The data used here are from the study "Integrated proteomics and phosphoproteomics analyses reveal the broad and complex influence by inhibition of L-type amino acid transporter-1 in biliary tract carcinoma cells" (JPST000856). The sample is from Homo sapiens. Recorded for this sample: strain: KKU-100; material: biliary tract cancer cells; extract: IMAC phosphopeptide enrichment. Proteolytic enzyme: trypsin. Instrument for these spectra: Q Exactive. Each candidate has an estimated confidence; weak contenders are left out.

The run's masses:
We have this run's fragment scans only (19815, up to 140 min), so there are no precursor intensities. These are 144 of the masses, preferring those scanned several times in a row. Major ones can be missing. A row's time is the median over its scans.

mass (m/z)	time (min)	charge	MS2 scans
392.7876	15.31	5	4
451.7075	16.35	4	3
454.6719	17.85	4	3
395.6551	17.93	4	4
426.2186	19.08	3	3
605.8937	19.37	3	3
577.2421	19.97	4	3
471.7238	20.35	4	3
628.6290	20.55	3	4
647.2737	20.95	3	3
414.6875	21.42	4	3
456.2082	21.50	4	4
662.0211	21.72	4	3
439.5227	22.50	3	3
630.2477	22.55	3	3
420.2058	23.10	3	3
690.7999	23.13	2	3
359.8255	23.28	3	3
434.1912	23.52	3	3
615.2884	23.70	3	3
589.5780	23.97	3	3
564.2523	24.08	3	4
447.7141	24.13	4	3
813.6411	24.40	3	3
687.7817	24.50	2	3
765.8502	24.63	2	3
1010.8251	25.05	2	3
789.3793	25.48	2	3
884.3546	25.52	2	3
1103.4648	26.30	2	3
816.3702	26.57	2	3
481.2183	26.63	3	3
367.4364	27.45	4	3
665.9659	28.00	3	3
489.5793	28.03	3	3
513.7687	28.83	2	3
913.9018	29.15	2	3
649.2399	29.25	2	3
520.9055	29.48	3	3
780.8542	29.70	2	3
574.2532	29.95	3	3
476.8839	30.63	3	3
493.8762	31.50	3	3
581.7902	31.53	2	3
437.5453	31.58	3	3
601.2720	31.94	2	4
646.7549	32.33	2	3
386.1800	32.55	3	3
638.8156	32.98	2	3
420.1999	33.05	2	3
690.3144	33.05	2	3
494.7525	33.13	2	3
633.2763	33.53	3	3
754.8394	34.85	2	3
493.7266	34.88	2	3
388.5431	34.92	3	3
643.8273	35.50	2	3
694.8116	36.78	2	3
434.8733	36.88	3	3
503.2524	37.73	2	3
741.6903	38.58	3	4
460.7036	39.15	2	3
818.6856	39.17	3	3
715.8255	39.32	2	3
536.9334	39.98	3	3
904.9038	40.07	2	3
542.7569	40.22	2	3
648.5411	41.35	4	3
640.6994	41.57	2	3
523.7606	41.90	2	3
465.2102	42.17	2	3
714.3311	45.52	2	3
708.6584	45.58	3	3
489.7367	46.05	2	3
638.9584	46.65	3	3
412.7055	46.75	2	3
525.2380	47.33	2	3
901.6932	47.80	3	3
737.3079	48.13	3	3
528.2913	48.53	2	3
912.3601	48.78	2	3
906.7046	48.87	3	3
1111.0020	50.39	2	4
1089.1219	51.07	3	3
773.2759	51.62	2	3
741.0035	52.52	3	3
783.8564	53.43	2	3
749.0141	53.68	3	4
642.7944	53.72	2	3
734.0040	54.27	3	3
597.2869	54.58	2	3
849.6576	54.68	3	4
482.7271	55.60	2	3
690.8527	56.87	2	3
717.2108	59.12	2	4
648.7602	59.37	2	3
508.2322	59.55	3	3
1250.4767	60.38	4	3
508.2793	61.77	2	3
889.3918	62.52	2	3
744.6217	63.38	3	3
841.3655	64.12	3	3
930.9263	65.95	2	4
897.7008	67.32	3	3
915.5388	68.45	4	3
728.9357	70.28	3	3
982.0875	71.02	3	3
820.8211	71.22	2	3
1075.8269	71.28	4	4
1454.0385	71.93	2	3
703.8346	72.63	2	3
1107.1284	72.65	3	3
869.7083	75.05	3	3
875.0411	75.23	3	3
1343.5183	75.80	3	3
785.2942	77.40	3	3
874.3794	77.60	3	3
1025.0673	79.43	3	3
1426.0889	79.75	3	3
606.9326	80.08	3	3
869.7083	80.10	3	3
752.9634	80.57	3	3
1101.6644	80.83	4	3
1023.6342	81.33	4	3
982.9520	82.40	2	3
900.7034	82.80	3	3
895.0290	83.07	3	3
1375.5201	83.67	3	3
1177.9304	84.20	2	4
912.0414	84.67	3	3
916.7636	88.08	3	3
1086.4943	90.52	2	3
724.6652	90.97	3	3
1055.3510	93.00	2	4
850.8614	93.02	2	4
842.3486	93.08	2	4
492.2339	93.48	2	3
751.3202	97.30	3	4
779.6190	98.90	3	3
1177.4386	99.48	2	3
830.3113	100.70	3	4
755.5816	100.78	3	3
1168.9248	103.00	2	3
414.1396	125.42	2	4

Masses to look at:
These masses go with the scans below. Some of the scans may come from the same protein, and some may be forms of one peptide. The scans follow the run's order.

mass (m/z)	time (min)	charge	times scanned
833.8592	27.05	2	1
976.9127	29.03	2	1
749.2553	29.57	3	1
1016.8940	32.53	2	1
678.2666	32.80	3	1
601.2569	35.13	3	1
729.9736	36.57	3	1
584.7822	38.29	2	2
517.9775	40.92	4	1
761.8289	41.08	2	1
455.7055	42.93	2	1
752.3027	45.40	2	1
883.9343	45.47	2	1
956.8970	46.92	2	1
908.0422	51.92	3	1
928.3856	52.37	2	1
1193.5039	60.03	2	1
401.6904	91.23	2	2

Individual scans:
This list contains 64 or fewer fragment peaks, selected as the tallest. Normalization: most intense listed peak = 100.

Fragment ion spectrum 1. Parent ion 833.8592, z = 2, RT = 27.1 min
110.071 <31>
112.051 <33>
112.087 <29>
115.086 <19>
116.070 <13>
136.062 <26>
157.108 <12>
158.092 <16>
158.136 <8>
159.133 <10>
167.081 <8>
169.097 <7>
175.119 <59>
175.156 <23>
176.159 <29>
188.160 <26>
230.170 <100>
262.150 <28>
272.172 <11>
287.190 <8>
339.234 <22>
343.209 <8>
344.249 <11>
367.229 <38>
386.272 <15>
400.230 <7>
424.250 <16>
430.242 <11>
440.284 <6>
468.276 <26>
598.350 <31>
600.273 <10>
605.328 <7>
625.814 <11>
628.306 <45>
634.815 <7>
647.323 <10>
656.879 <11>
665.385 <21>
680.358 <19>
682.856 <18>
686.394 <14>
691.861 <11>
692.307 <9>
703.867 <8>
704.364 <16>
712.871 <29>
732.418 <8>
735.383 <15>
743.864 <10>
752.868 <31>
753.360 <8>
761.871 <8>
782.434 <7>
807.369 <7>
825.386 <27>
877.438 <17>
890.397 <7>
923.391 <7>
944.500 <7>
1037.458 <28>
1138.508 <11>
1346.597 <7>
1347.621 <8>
Proposed sequence: (tmt)-HTPDQS(ph)PGM(ox)ESR
Estimated confidence: 0.99
Source protein: G protein-regulated inducer of neurite outgrowth 1 (GPRIN1, Q7Z2K8)
Fragment assignments:
- 110.071: imm H
- 112.087: imm R-NH3
- 157.108: y1-H2O
- 158.092: y1-NH3
- 175.119: y1
- 230.170: whole tag
- 262.150: y2
- 339.234: a1
- 367.229: b1
- 440.284: a2
- 468.276: b2
- 628.306: y6-CH4SO
- 680.358: b4
- 692.307: y6
- 877.438: b6-H3PO4

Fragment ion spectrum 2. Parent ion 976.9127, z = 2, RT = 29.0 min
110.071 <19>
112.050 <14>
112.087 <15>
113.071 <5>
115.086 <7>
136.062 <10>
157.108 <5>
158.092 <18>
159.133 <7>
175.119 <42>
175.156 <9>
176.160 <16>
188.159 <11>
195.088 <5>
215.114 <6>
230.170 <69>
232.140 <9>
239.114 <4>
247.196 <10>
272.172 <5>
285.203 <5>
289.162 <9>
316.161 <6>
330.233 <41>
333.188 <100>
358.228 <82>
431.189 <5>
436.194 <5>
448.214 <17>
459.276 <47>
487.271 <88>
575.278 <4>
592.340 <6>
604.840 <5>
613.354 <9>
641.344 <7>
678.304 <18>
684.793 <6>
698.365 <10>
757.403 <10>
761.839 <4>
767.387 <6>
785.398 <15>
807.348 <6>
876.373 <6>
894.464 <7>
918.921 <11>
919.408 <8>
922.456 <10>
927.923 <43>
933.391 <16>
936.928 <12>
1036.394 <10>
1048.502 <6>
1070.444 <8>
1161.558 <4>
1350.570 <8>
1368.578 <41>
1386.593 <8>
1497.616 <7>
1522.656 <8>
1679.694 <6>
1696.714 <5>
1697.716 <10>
Proposed sequence: (tmt)-QEPGGSHGS(ph)ETEDTGR
Estimated confidence: 0.99
Source protein: G patch domain-containing protein 8 (GPATCH8, Q9UKJ3)
Fragment assignments:
- 110.071: imm H
- 112.087: imm R-NH3
- 157.108: y1-H2O
- 158.092: y1-NH3
- 175.119: y1
- 195.088: int. HG
- 215.114: y2-NH3
- 230.170: whole tag
- 232.140: y2
- 316.161: y3-NH3
- 330.233: a1
- 333.188: y3
- 358.228: b1
- 431.189: y4-NH3
- 436.194: int. PGGSH
- 448.214: y4
- 459.276: a2
- 487.271: b2
- 613.354: a4
- 641.344: b4
- 678.304: y6
- 684.793: y14-H3PO4++
- 698.365: b5
- 757.403: a6
- 761.839: b13-H3PO4++
- 767.387: b6-H2O
- 785.398: b6
- 807.348: y7
- 876.373: y8-H3PO4
- 894.464: a7
- 922.456: b7
- 927.923: parent-H3PO4++
- 933.391: y9-H3PO4
- 1048.502: b9-H3PO4
- 1070.444: y10-H3PO4
- 1368.578: y14-H3PO4
- 1497.616: y15-H3PO4
- 1522.656: b13-H3PO4

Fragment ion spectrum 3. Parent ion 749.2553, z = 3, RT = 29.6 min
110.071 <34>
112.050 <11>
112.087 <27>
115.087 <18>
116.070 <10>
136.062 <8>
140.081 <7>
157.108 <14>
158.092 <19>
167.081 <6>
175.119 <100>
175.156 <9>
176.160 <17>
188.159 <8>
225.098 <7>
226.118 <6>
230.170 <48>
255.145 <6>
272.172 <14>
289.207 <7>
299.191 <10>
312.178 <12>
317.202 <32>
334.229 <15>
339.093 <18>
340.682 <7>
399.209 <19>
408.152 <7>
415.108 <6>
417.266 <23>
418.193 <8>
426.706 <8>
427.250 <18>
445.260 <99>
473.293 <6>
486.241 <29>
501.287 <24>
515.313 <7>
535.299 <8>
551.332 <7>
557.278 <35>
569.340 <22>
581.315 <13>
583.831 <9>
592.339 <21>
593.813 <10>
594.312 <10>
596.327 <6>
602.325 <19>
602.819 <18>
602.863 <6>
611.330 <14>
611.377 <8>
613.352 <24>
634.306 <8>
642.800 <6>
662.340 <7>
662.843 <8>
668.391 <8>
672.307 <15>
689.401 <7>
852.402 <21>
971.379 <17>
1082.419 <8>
Proposed sequence: (tmt)-SQPS(ph)S(ph)GDEDS(ph)DDASSHR
Estimated confidence: 0.95
Source protein: G patch domain-containing protein 8 (GPATCH8, Q9UKJ3)
Fragment assignments:
- 110.071: imm H
- 112.087: imm R-NH3
- 157.108: y1-H2O
- 158.092: y1-NH3
- 175.119: y1
- 225.098: int. SH
- 226.118: int. QP
- 230.170: whole tag
- 289.207: a1
- 312.178: y2
- 317.202: b1
- 399.209: y3
- 417.266: a2
- 427.250: b2-H2O
- 445.260: b2
- 486.241: y4
- 557.278: y5
- 611.330: b4-H3PO4
- 672.307: y6
- 971.379: y9-H3PO4

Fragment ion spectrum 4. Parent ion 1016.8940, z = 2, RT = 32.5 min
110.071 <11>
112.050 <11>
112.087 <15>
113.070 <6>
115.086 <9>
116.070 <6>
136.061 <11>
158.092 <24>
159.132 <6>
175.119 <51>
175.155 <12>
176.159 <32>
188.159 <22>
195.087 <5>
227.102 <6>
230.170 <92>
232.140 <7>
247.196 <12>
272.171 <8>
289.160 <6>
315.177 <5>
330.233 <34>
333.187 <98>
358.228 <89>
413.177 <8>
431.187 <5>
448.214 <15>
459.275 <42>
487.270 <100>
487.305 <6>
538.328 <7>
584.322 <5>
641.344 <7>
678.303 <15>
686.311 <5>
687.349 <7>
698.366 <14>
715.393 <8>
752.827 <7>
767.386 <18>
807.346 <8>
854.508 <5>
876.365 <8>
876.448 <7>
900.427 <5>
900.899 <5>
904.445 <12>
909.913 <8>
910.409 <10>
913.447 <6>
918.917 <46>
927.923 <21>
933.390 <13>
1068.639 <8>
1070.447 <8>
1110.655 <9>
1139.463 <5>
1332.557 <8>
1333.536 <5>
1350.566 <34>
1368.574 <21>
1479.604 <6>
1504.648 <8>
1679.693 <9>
Against scan 2, this peptide measures about 79.96 Da heavier. Recurring here: that scan's b4, b5, y1, y2, y3, y4, y6 and y7.
Proposed sequence: (tmt)-QEPGGS(ph)HGS(ph)ETEDTGR
Estimated confidence: 0.99
Source protein: G patch domain-containing protein 8 (GPATCH8, Q9UKJ3)
Fragment assignments:
- 110.071: imm H
- 112.087: imm R-NH3
- 158.092: y1-NH3
- 175.119: y1
- 195.087: int. HG
- 227.102: int. EP
- 230.170: whole tag
- 232.140: y2
- 315.177: y3-H2O
- 330.233: a1
- 333.187: y3
- 358.228: b1
- 431.187: y4-NH3
- 448.214: y4
- 459.275: a2
- 487.270: b2
- 584.322: b3
- 641.344: b4
- 678.303: y6
- 698.366: b5
- 767.386: b6-H3PO4
- 807.346: y7
- 876.365: y8-H3PO4
- 904.445: b7-H3PO4
- 933.390: y9-H3PO4
- 1070.447: y10-H3PO4

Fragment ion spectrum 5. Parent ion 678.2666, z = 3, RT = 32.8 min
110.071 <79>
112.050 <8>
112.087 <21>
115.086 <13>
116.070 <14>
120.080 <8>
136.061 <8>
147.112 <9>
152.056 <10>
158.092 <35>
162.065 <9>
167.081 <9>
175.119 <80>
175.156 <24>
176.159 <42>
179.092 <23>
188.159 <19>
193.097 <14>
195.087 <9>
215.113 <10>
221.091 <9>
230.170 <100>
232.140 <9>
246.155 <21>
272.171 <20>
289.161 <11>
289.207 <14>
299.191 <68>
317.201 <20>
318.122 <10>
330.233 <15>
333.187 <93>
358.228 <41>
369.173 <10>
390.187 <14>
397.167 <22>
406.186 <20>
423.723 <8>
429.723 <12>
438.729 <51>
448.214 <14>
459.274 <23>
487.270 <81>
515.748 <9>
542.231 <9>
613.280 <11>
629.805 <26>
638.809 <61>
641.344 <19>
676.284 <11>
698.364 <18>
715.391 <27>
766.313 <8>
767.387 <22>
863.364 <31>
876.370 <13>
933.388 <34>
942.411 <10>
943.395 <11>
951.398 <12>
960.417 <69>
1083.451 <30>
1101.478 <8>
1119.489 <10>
The same neutral mass as scan 4, at another charge and at about the same time. The peaks in common include scan 4's b1, b2, b4, b5, y1, y2, y3 and y4.
Proposed sequence: (tmt)-QEPGGS(ph)HGS(ph)ETEDTGR
Estimated confidence: 0.60
Alternative assignments: (tmt)-QEPGGS(ph)HGSET(ph)EDTGR, 0.40
Source protein: G patch domain-containing protein 8 (GPATCH8, Q9UKJ3)
Fragment assignments, assuming the first:
- 110.071: imm H
- 112.087: imm R-NH3
- 158.092: y1-NH3
- 175.119: y1
- 215.113: y2-NH3
- 230.170: whole tag
- 232.140: y2
- 330.233: a1
- 333.187: y3
- 358.228: b1
- 448.214: y4
- 459.274: a2
- 487.270: b2
- 641.344: b4
- 698.364: b5
- 767.387: b6-H3PO4
- 876.370: y8-H3PO4
- 933.388: y9-H3PO4

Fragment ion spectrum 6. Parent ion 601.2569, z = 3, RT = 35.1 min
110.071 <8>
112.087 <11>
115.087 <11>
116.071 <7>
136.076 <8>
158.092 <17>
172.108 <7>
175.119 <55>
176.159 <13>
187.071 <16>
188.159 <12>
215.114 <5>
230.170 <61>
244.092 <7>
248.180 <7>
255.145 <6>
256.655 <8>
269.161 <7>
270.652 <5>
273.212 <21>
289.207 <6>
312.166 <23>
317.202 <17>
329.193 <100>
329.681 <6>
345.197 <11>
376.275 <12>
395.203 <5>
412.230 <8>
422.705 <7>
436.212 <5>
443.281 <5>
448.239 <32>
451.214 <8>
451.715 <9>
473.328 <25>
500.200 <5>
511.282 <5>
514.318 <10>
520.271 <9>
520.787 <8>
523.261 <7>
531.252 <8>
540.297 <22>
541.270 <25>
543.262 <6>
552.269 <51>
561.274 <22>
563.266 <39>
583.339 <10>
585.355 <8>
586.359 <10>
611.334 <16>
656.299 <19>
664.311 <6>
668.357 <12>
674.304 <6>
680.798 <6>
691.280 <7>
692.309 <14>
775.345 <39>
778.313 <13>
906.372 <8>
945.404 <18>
Proposed sequence: (tmt)-SPS(ph)GAGEGASC(cam)SDGPR picked at isotope +1
Estimated confidence: 0.95
Source protein: G protein-regulated inducer of neurite outgrowth 1 (GPRIN1, Q7Z2K8)
Fragment assignments:
- 112.087: imm R-NH3
- 158.092: y1-NH3
- 175.119: y1
- 230.170: whole tag
- 244.092: int. GEG
- 255.145: y2-NH3
- 289.207: a1
- 312.166: y3-NH3
- 317.202: b1
- 329.193: y3
- 531.252: y5
- 540.297: b4-H3PO4
- 611.334: b5-H3PO4
- 668.357: b6-H3PO4
- 691.280: y6
- 778.313: y7
- 906.372: y9

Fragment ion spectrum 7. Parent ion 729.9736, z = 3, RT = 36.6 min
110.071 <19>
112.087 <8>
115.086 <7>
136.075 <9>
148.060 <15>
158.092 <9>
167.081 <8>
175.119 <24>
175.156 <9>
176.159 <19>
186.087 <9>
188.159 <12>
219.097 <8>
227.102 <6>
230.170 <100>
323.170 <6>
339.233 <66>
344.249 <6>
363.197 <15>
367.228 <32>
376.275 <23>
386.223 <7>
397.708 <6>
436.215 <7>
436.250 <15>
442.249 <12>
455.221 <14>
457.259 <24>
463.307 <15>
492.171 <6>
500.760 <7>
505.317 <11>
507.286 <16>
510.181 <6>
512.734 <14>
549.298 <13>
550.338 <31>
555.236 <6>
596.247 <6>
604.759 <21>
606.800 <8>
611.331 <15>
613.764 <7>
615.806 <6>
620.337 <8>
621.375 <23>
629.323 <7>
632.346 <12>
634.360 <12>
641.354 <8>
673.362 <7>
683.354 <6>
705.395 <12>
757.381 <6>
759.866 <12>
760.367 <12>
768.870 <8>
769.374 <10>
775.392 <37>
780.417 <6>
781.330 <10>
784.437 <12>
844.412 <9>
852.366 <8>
Proposed sequence: (tmt)-RSHDS(ph)DDSDY(ph)ASSK(tmt)
Estimated confidence: 0.55
Alternative assignments: (tmt)-RSHDS(ph)DDS(ph)DYASSK(tmt), 0.40
Source protein: G patch domain-containing protein 8 (GPATCH8, Q9UKJ3)
Fragment assignments, assuming the first:
- 110.071: imm H
- 112.087: imm R-NH3
- 136.075: imm Y
- 230.170: whole tag
- 363.197: b4++
- 376.275: y1
- 397.708: b5-H3PO4++
- 455.221: b6-H3PO4++
- 463.307: y2
- 512.734: b7-H3PO4++
- 550.338: y3
- 613.764: b9-H3PO4++
- 621.375: y4

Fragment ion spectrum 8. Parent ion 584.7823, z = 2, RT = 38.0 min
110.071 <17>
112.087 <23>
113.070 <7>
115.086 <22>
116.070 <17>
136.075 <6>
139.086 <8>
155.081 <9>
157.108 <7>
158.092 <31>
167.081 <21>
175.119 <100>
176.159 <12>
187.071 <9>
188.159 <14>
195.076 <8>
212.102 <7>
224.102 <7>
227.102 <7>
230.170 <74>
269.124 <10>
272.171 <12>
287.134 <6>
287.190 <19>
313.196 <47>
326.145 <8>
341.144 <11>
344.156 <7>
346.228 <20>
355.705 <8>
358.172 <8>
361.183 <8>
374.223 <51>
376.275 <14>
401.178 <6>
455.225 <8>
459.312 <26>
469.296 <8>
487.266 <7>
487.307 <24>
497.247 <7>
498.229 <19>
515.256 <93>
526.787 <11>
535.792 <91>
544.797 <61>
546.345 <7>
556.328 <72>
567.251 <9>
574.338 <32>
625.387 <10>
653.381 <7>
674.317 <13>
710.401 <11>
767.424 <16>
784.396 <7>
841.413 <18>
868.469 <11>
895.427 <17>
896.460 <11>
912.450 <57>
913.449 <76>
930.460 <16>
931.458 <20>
Proposed sequence: (tmt)-GSLS(ph)PGGER
Estimated confidence: 0.99
Source protein: Histone-lysine N-methyltransferase SETD5 (SETD5, Q9C0A6)
Fragment assignments:
- 112.087: imm R-NH3
- 155.081: int. PG
- 157.108: y1-H2O
- 158.092: y1-NH3
- 175.119: y1
- 187.071: int. GE
- 212.102: int. PGG
- 230.170: whole tag
- 287.134: y2-NH3
- 287.190: b1
- 341.144: int. PGGE
- 344.156: y3-NH3
- 346.228: a2
- 361.183: y3
- 374.223: b2
- 401.178: y4-NH3
- 459.312: a3
- 469.296: b3-H2O
- 487.307: b3
- 497.247: y5-H2O
- 498.229: y5-NH3
- 515.256: y5
- 535.792: parent-H3PO4++
- 556.328: b4-H3PO4
- 653.381: b5-H3PO4
- 710.401: b6-H3PO4
- 767.424: b7-H3PO4
- 784.396: y8-H3PO4
- 896.460: b8-H3PO4

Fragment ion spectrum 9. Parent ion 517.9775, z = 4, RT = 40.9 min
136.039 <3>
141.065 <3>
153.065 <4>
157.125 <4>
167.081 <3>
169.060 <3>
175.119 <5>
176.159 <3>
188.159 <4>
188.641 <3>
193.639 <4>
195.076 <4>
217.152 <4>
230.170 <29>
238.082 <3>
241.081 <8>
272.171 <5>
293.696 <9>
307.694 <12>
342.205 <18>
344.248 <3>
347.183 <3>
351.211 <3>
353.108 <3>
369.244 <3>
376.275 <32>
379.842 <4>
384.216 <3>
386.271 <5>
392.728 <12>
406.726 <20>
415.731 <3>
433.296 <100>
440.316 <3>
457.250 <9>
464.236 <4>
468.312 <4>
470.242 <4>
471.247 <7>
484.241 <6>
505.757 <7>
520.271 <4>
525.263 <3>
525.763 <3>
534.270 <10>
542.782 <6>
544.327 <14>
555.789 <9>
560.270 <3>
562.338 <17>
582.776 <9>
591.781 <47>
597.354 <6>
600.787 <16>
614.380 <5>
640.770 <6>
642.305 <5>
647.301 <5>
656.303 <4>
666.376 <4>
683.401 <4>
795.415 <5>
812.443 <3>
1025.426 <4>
Proposed sequence: (tmt)-RVES(ph)EES(ph)GDEEGK(tmt)
Estimated confidence: 0.99
Source protein: Protein phosphatase 1 regulatory subunit 7 (PPP1R7, Q15435)
Fragment assignments:
- 188.641: y1++
- 193.639: b1++
- 217.152: y2++
- 230.170: whole tag
- 307.694: b3++
- 342.205: b4-H3PO4++
- 376.275: y1
- 386.271: b1
- 406.726: b5-H3PO4++
- 433.296: y2
- 468.312: b2-NH3
- 471.247: b6-H3PO4++
- 544.327: y3-H2O
- 562.338: y3
- 597.354: b3-NH3
- 614.380: b3
- 640.770: b9-H3PO4++
- 683.401: b4-H3PO4
- 812.443: b5-H3PO4

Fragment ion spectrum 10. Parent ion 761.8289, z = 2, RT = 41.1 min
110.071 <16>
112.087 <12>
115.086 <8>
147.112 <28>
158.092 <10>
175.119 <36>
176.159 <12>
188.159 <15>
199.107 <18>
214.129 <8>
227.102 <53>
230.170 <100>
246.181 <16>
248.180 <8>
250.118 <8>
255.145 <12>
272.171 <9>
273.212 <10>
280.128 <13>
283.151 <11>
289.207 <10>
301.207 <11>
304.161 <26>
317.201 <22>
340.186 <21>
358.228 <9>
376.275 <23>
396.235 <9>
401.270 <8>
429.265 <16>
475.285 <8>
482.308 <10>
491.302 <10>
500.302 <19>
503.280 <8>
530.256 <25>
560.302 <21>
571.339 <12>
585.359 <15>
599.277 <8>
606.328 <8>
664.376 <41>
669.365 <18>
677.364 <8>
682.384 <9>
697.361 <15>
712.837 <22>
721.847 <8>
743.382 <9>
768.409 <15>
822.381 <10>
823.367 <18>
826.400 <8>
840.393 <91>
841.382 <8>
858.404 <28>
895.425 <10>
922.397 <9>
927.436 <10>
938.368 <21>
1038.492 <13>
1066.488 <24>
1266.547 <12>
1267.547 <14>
Proposed sequence: (tmt)-SWGHES(ph)PEER
Estimated confidence: 0.99
Source protein: G patch domain-containing protein 8 (GPATCH8, Q9UKJ3)
Fragment assignments:
- 110.071: imm H
- 112.087: imm R-NH3
- 158.092: y1-NH3
- 175.119: y1
- 230.170: whole tag
- 289.207: a1
- 304.161: y2
- 317.201: b1
- 475.285: a2
- 503.280: b2
- 530.256: y4
- 560.302: b3
- 599.277: y5-H3PO4
- 669.365: a4
- 697.361: b4
- 712.837: parent-H3PO4++
- 826.400: b5
- 895.425: b6-H3PO4
- 922.397: y8-H3PO4

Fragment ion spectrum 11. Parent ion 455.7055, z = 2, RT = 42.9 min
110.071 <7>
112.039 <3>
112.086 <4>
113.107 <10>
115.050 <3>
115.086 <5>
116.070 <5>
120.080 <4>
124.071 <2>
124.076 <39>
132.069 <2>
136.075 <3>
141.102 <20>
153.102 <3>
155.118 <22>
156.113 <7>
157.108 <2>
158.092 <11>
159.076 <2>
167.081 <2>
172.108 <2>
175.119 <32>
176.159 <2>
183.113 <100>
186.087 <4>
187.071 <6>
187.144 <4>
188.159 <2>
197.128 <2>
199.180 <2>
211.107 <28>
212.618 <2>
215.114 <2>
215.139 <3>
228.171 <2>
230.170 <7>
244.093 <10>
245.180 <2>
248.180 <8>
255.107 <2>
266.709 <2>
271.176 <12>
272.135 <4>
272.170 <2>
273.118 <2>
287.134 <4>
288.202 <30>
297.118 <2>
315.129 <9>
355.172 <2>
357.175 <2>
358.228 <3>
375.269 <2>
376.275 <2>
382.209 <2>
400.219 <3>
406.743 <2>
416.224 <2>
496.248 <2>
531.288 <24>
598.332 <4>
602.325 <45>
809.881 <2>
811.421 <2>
Proposed sequence: (ac)-S(ph)VAGGEIR
Estimated confidence: 0.99
Source protein: dCTP pyrophosphatase 1 (DCTPP1, Q9H773)
Fragment assignments:
- 112.086: imm R-NH3
- 157.108: y1-H2O
- 158.092: y1-NH3
- 175.119: y1
- 186.087: int. AGG
- 211.107: b2-H3PO4
- 244.093: int. GGE
- 271.176: y2-NH3
- 288.202: y2
- 315.129: int. AGGE
- 357.175: int. GGEI
- 400.219: y3-NH3
- 531.288: y5
- 602.325: y6

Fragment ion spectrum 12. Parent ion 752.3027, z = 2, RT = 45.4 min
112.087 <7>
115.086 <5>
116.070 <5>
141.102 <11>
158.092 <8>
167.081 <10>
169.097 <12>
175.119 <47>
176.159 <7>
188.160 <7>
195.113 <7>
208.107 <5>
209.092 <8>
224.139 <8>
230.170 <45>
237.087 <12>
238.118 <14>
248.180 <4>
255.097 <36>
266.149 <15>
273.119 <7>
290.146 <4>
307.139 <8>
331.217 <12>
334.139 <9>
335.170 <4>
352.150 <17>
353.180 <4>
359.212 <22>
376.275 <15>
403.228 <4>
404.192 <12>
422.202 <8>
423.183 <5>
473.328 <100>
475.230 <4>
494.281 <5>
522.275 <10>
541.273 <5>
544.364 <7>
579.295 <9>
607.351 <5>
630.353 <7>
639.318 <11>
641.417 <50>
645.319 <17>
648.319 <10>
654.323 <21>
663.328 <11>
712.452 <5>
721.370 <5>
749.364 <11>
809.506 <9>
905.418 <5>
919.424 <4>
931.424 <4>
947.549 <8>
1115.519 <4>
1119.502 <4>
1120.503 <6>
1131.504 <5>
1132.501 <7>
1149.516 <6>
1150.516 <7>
Proposed sequence: (tmt)-EYGS(ph)TSS(ph)IDR
Estimated confidence: 0.30
Alternative assignments: (tmt)-EYGS(ph)TS(ph)SIDR, 0.30; (tmt)-EYGST(ph)SS(ph)IDR, 0.15; (tmt)-EYGST(ph)S(ph)SIDR, 0.10
Source protein: Signal-induced proliferation-associated 1-like protein 2 (SIPA1L2, Q9P2F8)
Fragment assignments, assuming the first:
- 112.087: imm R-NH3
- 158.092: y1-NH3
- 175.119: y1
- 230.170: whole tag
- 273.119: y2-NH3
- 290.146: y2
- 331.217: a1
- 359.212: b1
- 403.228: y3
- 494.281: a2
- 522.275: b2
- 579.295: b3
- 648.319: b4-H3PO4
- 749.364: b5-H3PO4

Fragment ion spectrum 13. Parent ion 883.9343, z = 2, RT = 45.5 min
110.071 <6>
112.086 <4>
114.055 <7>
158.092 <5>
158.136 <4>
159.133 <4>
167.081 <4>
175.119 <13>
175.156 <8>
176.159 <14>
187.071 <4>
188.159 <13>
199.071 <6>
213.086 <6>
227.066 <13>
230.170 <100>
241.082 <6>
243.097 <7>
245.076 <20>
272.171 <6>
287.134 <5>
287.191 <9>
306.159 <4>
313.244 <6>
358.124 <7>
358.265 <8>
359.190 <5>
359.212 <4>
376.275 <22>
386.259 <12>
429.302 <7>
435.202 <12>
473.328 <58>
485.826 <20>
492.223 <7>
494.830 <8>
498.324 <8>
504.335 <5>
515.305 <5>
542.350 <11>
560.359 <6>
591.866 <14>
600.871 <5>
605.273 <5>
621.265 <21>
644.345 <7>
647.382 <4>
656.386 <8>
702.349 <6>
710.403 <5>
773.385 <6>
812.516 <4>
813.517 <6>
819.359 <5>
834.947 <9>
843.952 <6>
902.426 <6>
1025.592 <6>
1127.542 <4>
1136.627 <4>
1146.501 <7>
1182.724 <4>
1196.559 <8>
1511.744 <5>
Proposed sequence: (ac)-AEDEPDAK(tmt)S(ph)PK(tmt)
Estimated confidence: 0.99
Source protein: DNA-binding protein RFX5 (RFX5, P48382)
Fragment assignments:
- 114.055: b1
- 230.170: whole tag
- 243.097: b2
- 358.124: b3
- 358.265: y1-H2O
- 376.275: y1
- 473.328: y2
- 485.826: y5-H3PO4++
- 542.350: y3-H3PO4
- 591.866: y7-H3PO4++
- 656.386: y8-H3PO4++
- 834.947: parent-H3PO4++
- 1127.542: b8
- 1182.724: y7-H3PO4
- 1196.559: b9-H3PO4

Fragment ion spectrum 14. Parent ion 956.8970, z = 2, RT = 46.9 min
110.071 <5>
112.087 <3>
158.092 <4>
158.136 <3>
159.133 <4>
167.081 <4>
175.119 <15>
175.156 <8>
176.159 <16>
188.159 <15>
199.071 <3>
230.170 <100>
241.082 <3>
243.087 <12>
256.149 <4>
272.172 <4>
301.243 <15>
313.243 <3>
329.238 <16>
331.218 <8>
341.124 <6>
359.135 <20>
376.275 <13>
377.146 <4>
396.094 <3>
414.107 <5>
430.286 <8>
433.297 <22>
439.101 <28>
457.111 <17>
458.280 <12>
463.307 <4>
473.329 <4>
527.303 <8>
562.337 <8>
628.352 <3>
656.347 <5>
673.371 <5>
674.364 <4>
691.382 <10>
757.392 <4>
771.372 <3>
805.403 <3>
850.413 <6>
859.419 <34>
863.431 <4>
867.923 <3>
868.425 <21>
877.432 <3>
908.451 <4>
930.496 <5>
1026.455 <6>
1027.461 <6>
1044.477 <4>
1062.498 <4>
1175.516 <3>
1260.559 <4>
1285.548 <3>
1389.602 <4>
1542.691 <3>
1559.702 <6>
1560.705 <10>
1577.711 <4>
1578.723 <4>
Against scan 9, this peptide measures about 156.10 Da lighter. Recurring here: that scan's y1, y2 and y3. Moved by the same mass: that scan's b3 to 458.280 (b2 here).
Proposed sequence: (tmt)-VES(ph)EES(ph)GDEEGK(tmt)
Estimated confidence: 0.99
Source protein: Protein phosphatase 1 regulatory subunit 7 (PPP1R7, Q15435)
Fragment assignments:
- 230.170: whole tag
- 301.243: a1
- 329.238: b1
- 376.275: y1
- 430.286: a2
- 433.297: y2
- 458.280: b2
- 527.303: b3-H3PO4
- 562.337: y3
- 656.347: b4-H3PO4
- 673.371: y4-H2O
- 691.382: y4
- 863.431: y6

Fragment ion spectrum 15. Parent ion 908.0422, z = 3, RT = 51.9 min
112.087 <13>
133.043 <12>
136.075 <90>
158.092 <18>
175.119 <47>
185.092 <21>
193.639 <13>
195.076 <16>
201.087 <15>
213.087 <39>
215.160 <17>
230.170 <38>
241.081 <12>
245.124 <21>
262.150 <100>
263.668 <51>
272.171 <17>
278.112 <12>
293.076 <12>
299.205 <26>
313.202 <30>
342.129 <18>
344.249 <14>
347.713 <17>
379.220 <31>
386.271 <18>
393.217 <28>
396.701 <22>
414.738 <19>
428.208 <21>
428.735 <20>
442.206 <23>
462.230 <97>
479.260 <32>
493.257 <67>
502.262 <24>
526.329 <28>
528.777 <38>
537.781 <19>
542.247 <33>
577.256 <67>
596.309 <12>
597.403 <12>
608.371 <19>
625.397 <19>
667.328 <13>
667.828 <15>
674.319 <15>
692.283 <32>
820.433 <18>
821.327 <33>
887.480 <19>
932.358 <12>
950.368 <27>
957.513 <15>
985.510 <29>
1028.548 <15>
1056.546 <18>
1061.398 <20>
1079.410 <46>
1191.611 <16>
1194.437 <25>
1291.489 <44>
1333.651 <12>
Proposed sequence: (tmt)-RAS(ph)VC(cam)AEAYNPDEEEDDAESR
Estimated confidence: 0.99
Source protein: cAMP-dependent protein kinase type II-beta regulatory subunit (PRKAR2B, P31323)
Fragment assignments:
- 112.087: imm R-NH3
- 133.043: imm C(cam)
- 136.075: imm Y
- 158.092: y1-NH3
- 175.119: y1
- 185.092: int. PD-CO
- 193.639: b1++
- 201.087: int. AE
- 213.087: int. PD
- 230.170: whole tag
- 245.124: y2-NH3
- 262.150: y2
- 263.668: b3-H3PO4++
- 278.112: int. YN
- 313.202: b4-H3PO4++
- 342.129: int. PDE
- 386.271: b1
- 393.217: b5-H3PO4++
- 428.735: b6-H3PO4++
- 442.206: b5++
- 462.230: y4
- 493.257: b7-H3PO4++
- 526.329: b3-H3PO4
- 528.777: b8-H3PO4++
- 542.247: b7++
- 577.256: y5
- 596.309: a3
- 625.397: b4-H3PO4
- 667.328: b10-H3PO4++
- 667.828: b10-H3PO4++ iso1
- 692.283: y6
- 821.327: y7
- 932.358: y8-H2O
- 950.368: y8
- 985.510: b7-H3PO4
- 1056.546: b8-H3PO4
- 1061.398: y9-H2O
- 1079.410: y9
- 1194.437: y10
- 1291.489: y11
- 1333.651: b10-H3PO4

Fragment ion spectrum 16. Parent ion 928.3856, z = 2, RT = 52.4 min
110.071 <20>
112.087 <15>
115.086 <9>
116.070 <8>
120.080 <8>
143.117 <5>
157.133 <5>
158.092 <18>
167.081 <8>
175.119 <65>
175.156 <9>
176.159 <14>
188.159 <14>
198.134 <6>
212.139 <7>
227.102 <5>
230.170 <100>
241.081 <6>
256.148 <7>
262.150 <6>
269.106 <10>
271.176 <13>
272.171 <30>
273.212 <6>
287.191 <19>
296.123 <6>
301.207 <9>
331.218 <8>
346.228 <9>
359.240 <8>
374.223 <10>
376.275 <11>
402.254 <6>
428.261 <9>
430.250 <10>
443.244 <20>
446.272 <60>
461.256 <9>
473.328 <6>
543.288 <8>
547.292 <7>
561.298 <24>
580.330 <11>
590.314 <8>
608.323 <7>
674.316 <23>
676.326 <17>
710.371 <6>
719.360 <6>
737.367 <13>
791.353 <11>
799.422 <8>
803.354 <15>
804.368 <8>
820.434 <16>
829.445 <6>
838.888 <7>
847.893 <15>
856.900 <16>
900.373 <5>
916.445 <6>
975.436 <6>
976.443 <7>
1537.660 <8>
Proposed sequence: (tmt)-GSSFEM(ox)T(ph)DDDSAIR
Estimated confidence: 0.99
Source protein: ATP-dependent RNA helicase DHX30 (DHX30, Q7L2E3)
Fragment assignments:
- 112.087: imm R-NH3
- 120.080: imm F
- 158.092: y1-NH3
- 175.119: y1
- 230.170: whole tag
- 271.176: y2-NH3
- 287.191: b1
- 346.228: a2
- 359.240: y3
- 374.223: b2
- 428.261: y4-H2O
- 443.244: b3-H2O
- 446.272: y4
- 461.256: b3
- 543.288: y5-H2O
- 561.298: y5
- 580.330: a4
- 590.314: b4-H2O
- 608.323: b4
- 676.326: y6
- 719.360: b5-H2O
- 737.367: b5
- 791.353: y7

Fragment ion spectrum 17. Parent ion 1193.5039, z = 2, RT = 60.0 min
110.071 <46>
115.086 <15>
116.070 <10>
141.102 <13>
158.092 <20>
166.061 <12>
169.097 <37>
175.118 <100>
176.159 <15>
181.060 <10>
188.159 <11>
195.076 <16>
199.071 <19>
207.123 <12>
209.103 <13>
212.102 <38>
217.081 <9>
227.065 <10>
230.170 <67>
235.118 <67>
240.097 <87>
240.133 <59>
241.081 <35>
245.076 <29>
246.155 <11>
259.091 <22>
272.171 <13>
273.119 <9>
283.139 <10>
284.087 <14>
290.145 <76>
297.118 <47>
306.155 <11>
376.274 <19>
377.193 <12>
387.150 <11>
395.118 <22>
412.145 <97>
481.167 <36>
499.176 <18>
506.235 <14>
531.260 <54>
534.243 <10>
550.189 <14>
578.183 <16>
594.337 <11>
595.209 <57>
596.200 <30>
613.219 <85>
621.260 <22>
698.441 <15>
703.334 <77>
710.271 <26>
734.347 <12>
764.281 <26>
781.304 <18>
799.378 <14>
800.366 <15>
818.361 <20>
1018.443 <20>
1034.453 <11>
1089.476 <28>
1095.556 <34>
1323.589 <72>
Proposed sequence: (ac)-S(ph)QGDSNPAAIPHAAEDIQGDDR
Estimated confidence: 0.98
Source protein: Platelet-activating factor acetylhydrolase IB subunit alpha2 (PAFAH1B2, P68402)
Fragment assignments:
- 110.071: imm H
- 141.102: int. PA-CO
- 158.092: y1-NH3
- 169.097: int. PA
- 175.118: y1
- 207.123: int. PH-CO
- 209.103: int. HA
- 212.102: int. NP
- 217.081: int. ED-CO
- 227.065: int. ED-H2O
- 235.118: int. PH
- 240.097: b2-H3PO4
- 240.133: int. PAA
- 245.076: int. ED
- 273.119: y2-NH3
- 283.139: int. NPA
- 290.145: y2
- 297.118: b3-H3PO4
- 306.155: int. PHA
- 377.193: int. PHAA
- 387.150: int. AAED
- 412.145: b4-H3PO4
- 499.176: b5-H3PO4
- 506.235: int. PHAAE
- 613.219: b6-H3PO4
- 621.260: int. PHAAED
- 703.334: y6
- 710.271: b7-H3PO4
- 781.304: b8-H3PO4
- 818.361: y7
- 1018.443: y9
- 1089.476: y10
- 1323.589: y12

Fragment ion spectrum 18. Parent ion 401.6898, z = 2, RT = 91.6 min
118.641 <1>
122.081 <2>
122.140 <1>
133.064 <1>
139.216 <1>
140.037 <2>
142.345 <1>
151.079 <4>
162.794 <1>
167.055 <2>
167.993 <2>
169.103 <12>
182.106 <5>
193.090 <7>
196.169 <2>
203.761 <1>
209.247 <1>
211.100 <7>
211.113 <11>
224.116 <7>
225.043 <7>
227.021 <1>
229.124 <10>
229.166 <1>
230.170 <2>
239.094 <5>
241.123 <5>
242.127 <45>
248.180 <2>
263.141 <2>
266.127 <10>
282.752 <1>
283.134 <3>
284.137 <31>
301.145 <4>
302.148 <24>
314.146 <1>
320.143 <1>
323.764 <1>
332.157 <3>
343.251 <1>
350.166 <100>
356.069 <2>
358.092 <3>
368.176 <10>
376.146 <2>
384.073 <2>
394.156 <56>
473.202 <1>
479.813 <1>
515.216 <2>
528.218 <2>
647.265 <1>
Proposed sequence: unidentified

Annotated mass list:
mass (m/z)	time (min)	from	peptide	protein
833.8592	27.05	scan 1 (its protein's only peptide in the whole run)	(tmt)-HTPDQS(ph)PGM(ox)ESR	GPRIN1 (rests on one peptide)
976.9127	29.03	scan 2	(tmt)-QEPGGSHGS(ph)ETEDTGR	GPATCH8
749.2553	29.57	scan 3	(tmt)-SQPS(ph)S(ph)GDEDS(ph)DDASSHR	GPATCH8
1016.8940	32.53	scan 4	(tmt)-QEPGGS(ph)HGS(ph)ETEDTGR	GPATCH8
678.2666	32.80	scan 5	(tmt)-QEPGGS(ph)HGS(ph)ETEDTGR (site uncertain)	GPATCH8
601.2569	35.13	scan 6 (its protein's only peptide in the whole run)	(tmt)-SPS(ph)GAGEGASC(cam)SDGPR picked at isotope +1	GPRIN1 (rests on one peptide)
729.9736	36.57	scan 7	(tmt)-RSHDS(ph)DDSDY(ph)ASSK(tmt) (site uncertain)	GPATCH8
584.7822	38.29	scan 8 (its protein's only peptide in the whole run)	(tmt)-GSLS(ph)PGGER	SETD5 (rests on one peptide)
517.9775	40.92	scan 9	(tmt)-RVES(ph)EES(ph)GDEEGK(tmt)	PPP1R7
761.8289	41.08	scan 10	(tmt)-SWGHES(ph)PEER	GPATCH8
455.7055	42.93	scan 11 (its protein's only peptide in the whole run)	(ac)-S(ph)VAGGEIR	DCTPP1 (rests on one peptide)
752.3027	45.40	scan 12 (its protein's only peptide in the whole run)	(tmt)-EYGS(ph)TSS(ph)IDR (site uncertain)	SIPA1L2 (rests on one peptide)
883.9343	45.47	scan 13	(ac)-AEDEPDAK(tmt)S(ph)PK(tmt)	RFX5
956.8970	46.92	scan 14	(tmt)-VES(ph)EES(ph)GDEEGK(tmt)	PPP1R7
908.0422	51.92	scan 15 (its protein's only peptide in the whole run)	(tmt)-RAS(ph)VC(cam)AEAYNPDEEEDDAESR	PRKAR2B (rests on one peptide)
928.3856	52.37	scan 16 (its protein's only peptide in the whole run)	(tmt)-GSSFEM(ox)T(ph)DDDSAIR	DHX30 (rests on one peptide)
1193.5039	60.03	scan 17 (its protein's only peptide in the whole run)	(ac)-S(ph)QGDSNPAAIPHAAEDIQGDDR	PAFAH1B2 (rests on one peptide)
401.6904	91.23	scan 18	no label	-

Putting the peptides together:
- Scans 1 and 6: 2 peptides of G protein-regulated inducer of neurite outgrowth 1 (GPRIN1, Q7Z2K8). These scans cover residues 59-70 and 73-88 of its 1008 residues.
- Scans 2, 3, 4, 5, 7 and 10: 4 peptides of G patch domain-containing protein 8 (GPATCH8, Q9UKJ3). These scans cover residues 645-660, 811-827, 907-920 and 1009-1018 of its 1502 residues.
- Scans 9 and 14: 2 peptides of Protein phosphatase 1 regulatory subunit 7 (PPP1R7, Q15435). These scans cover residues 21-33 of its 360 residues.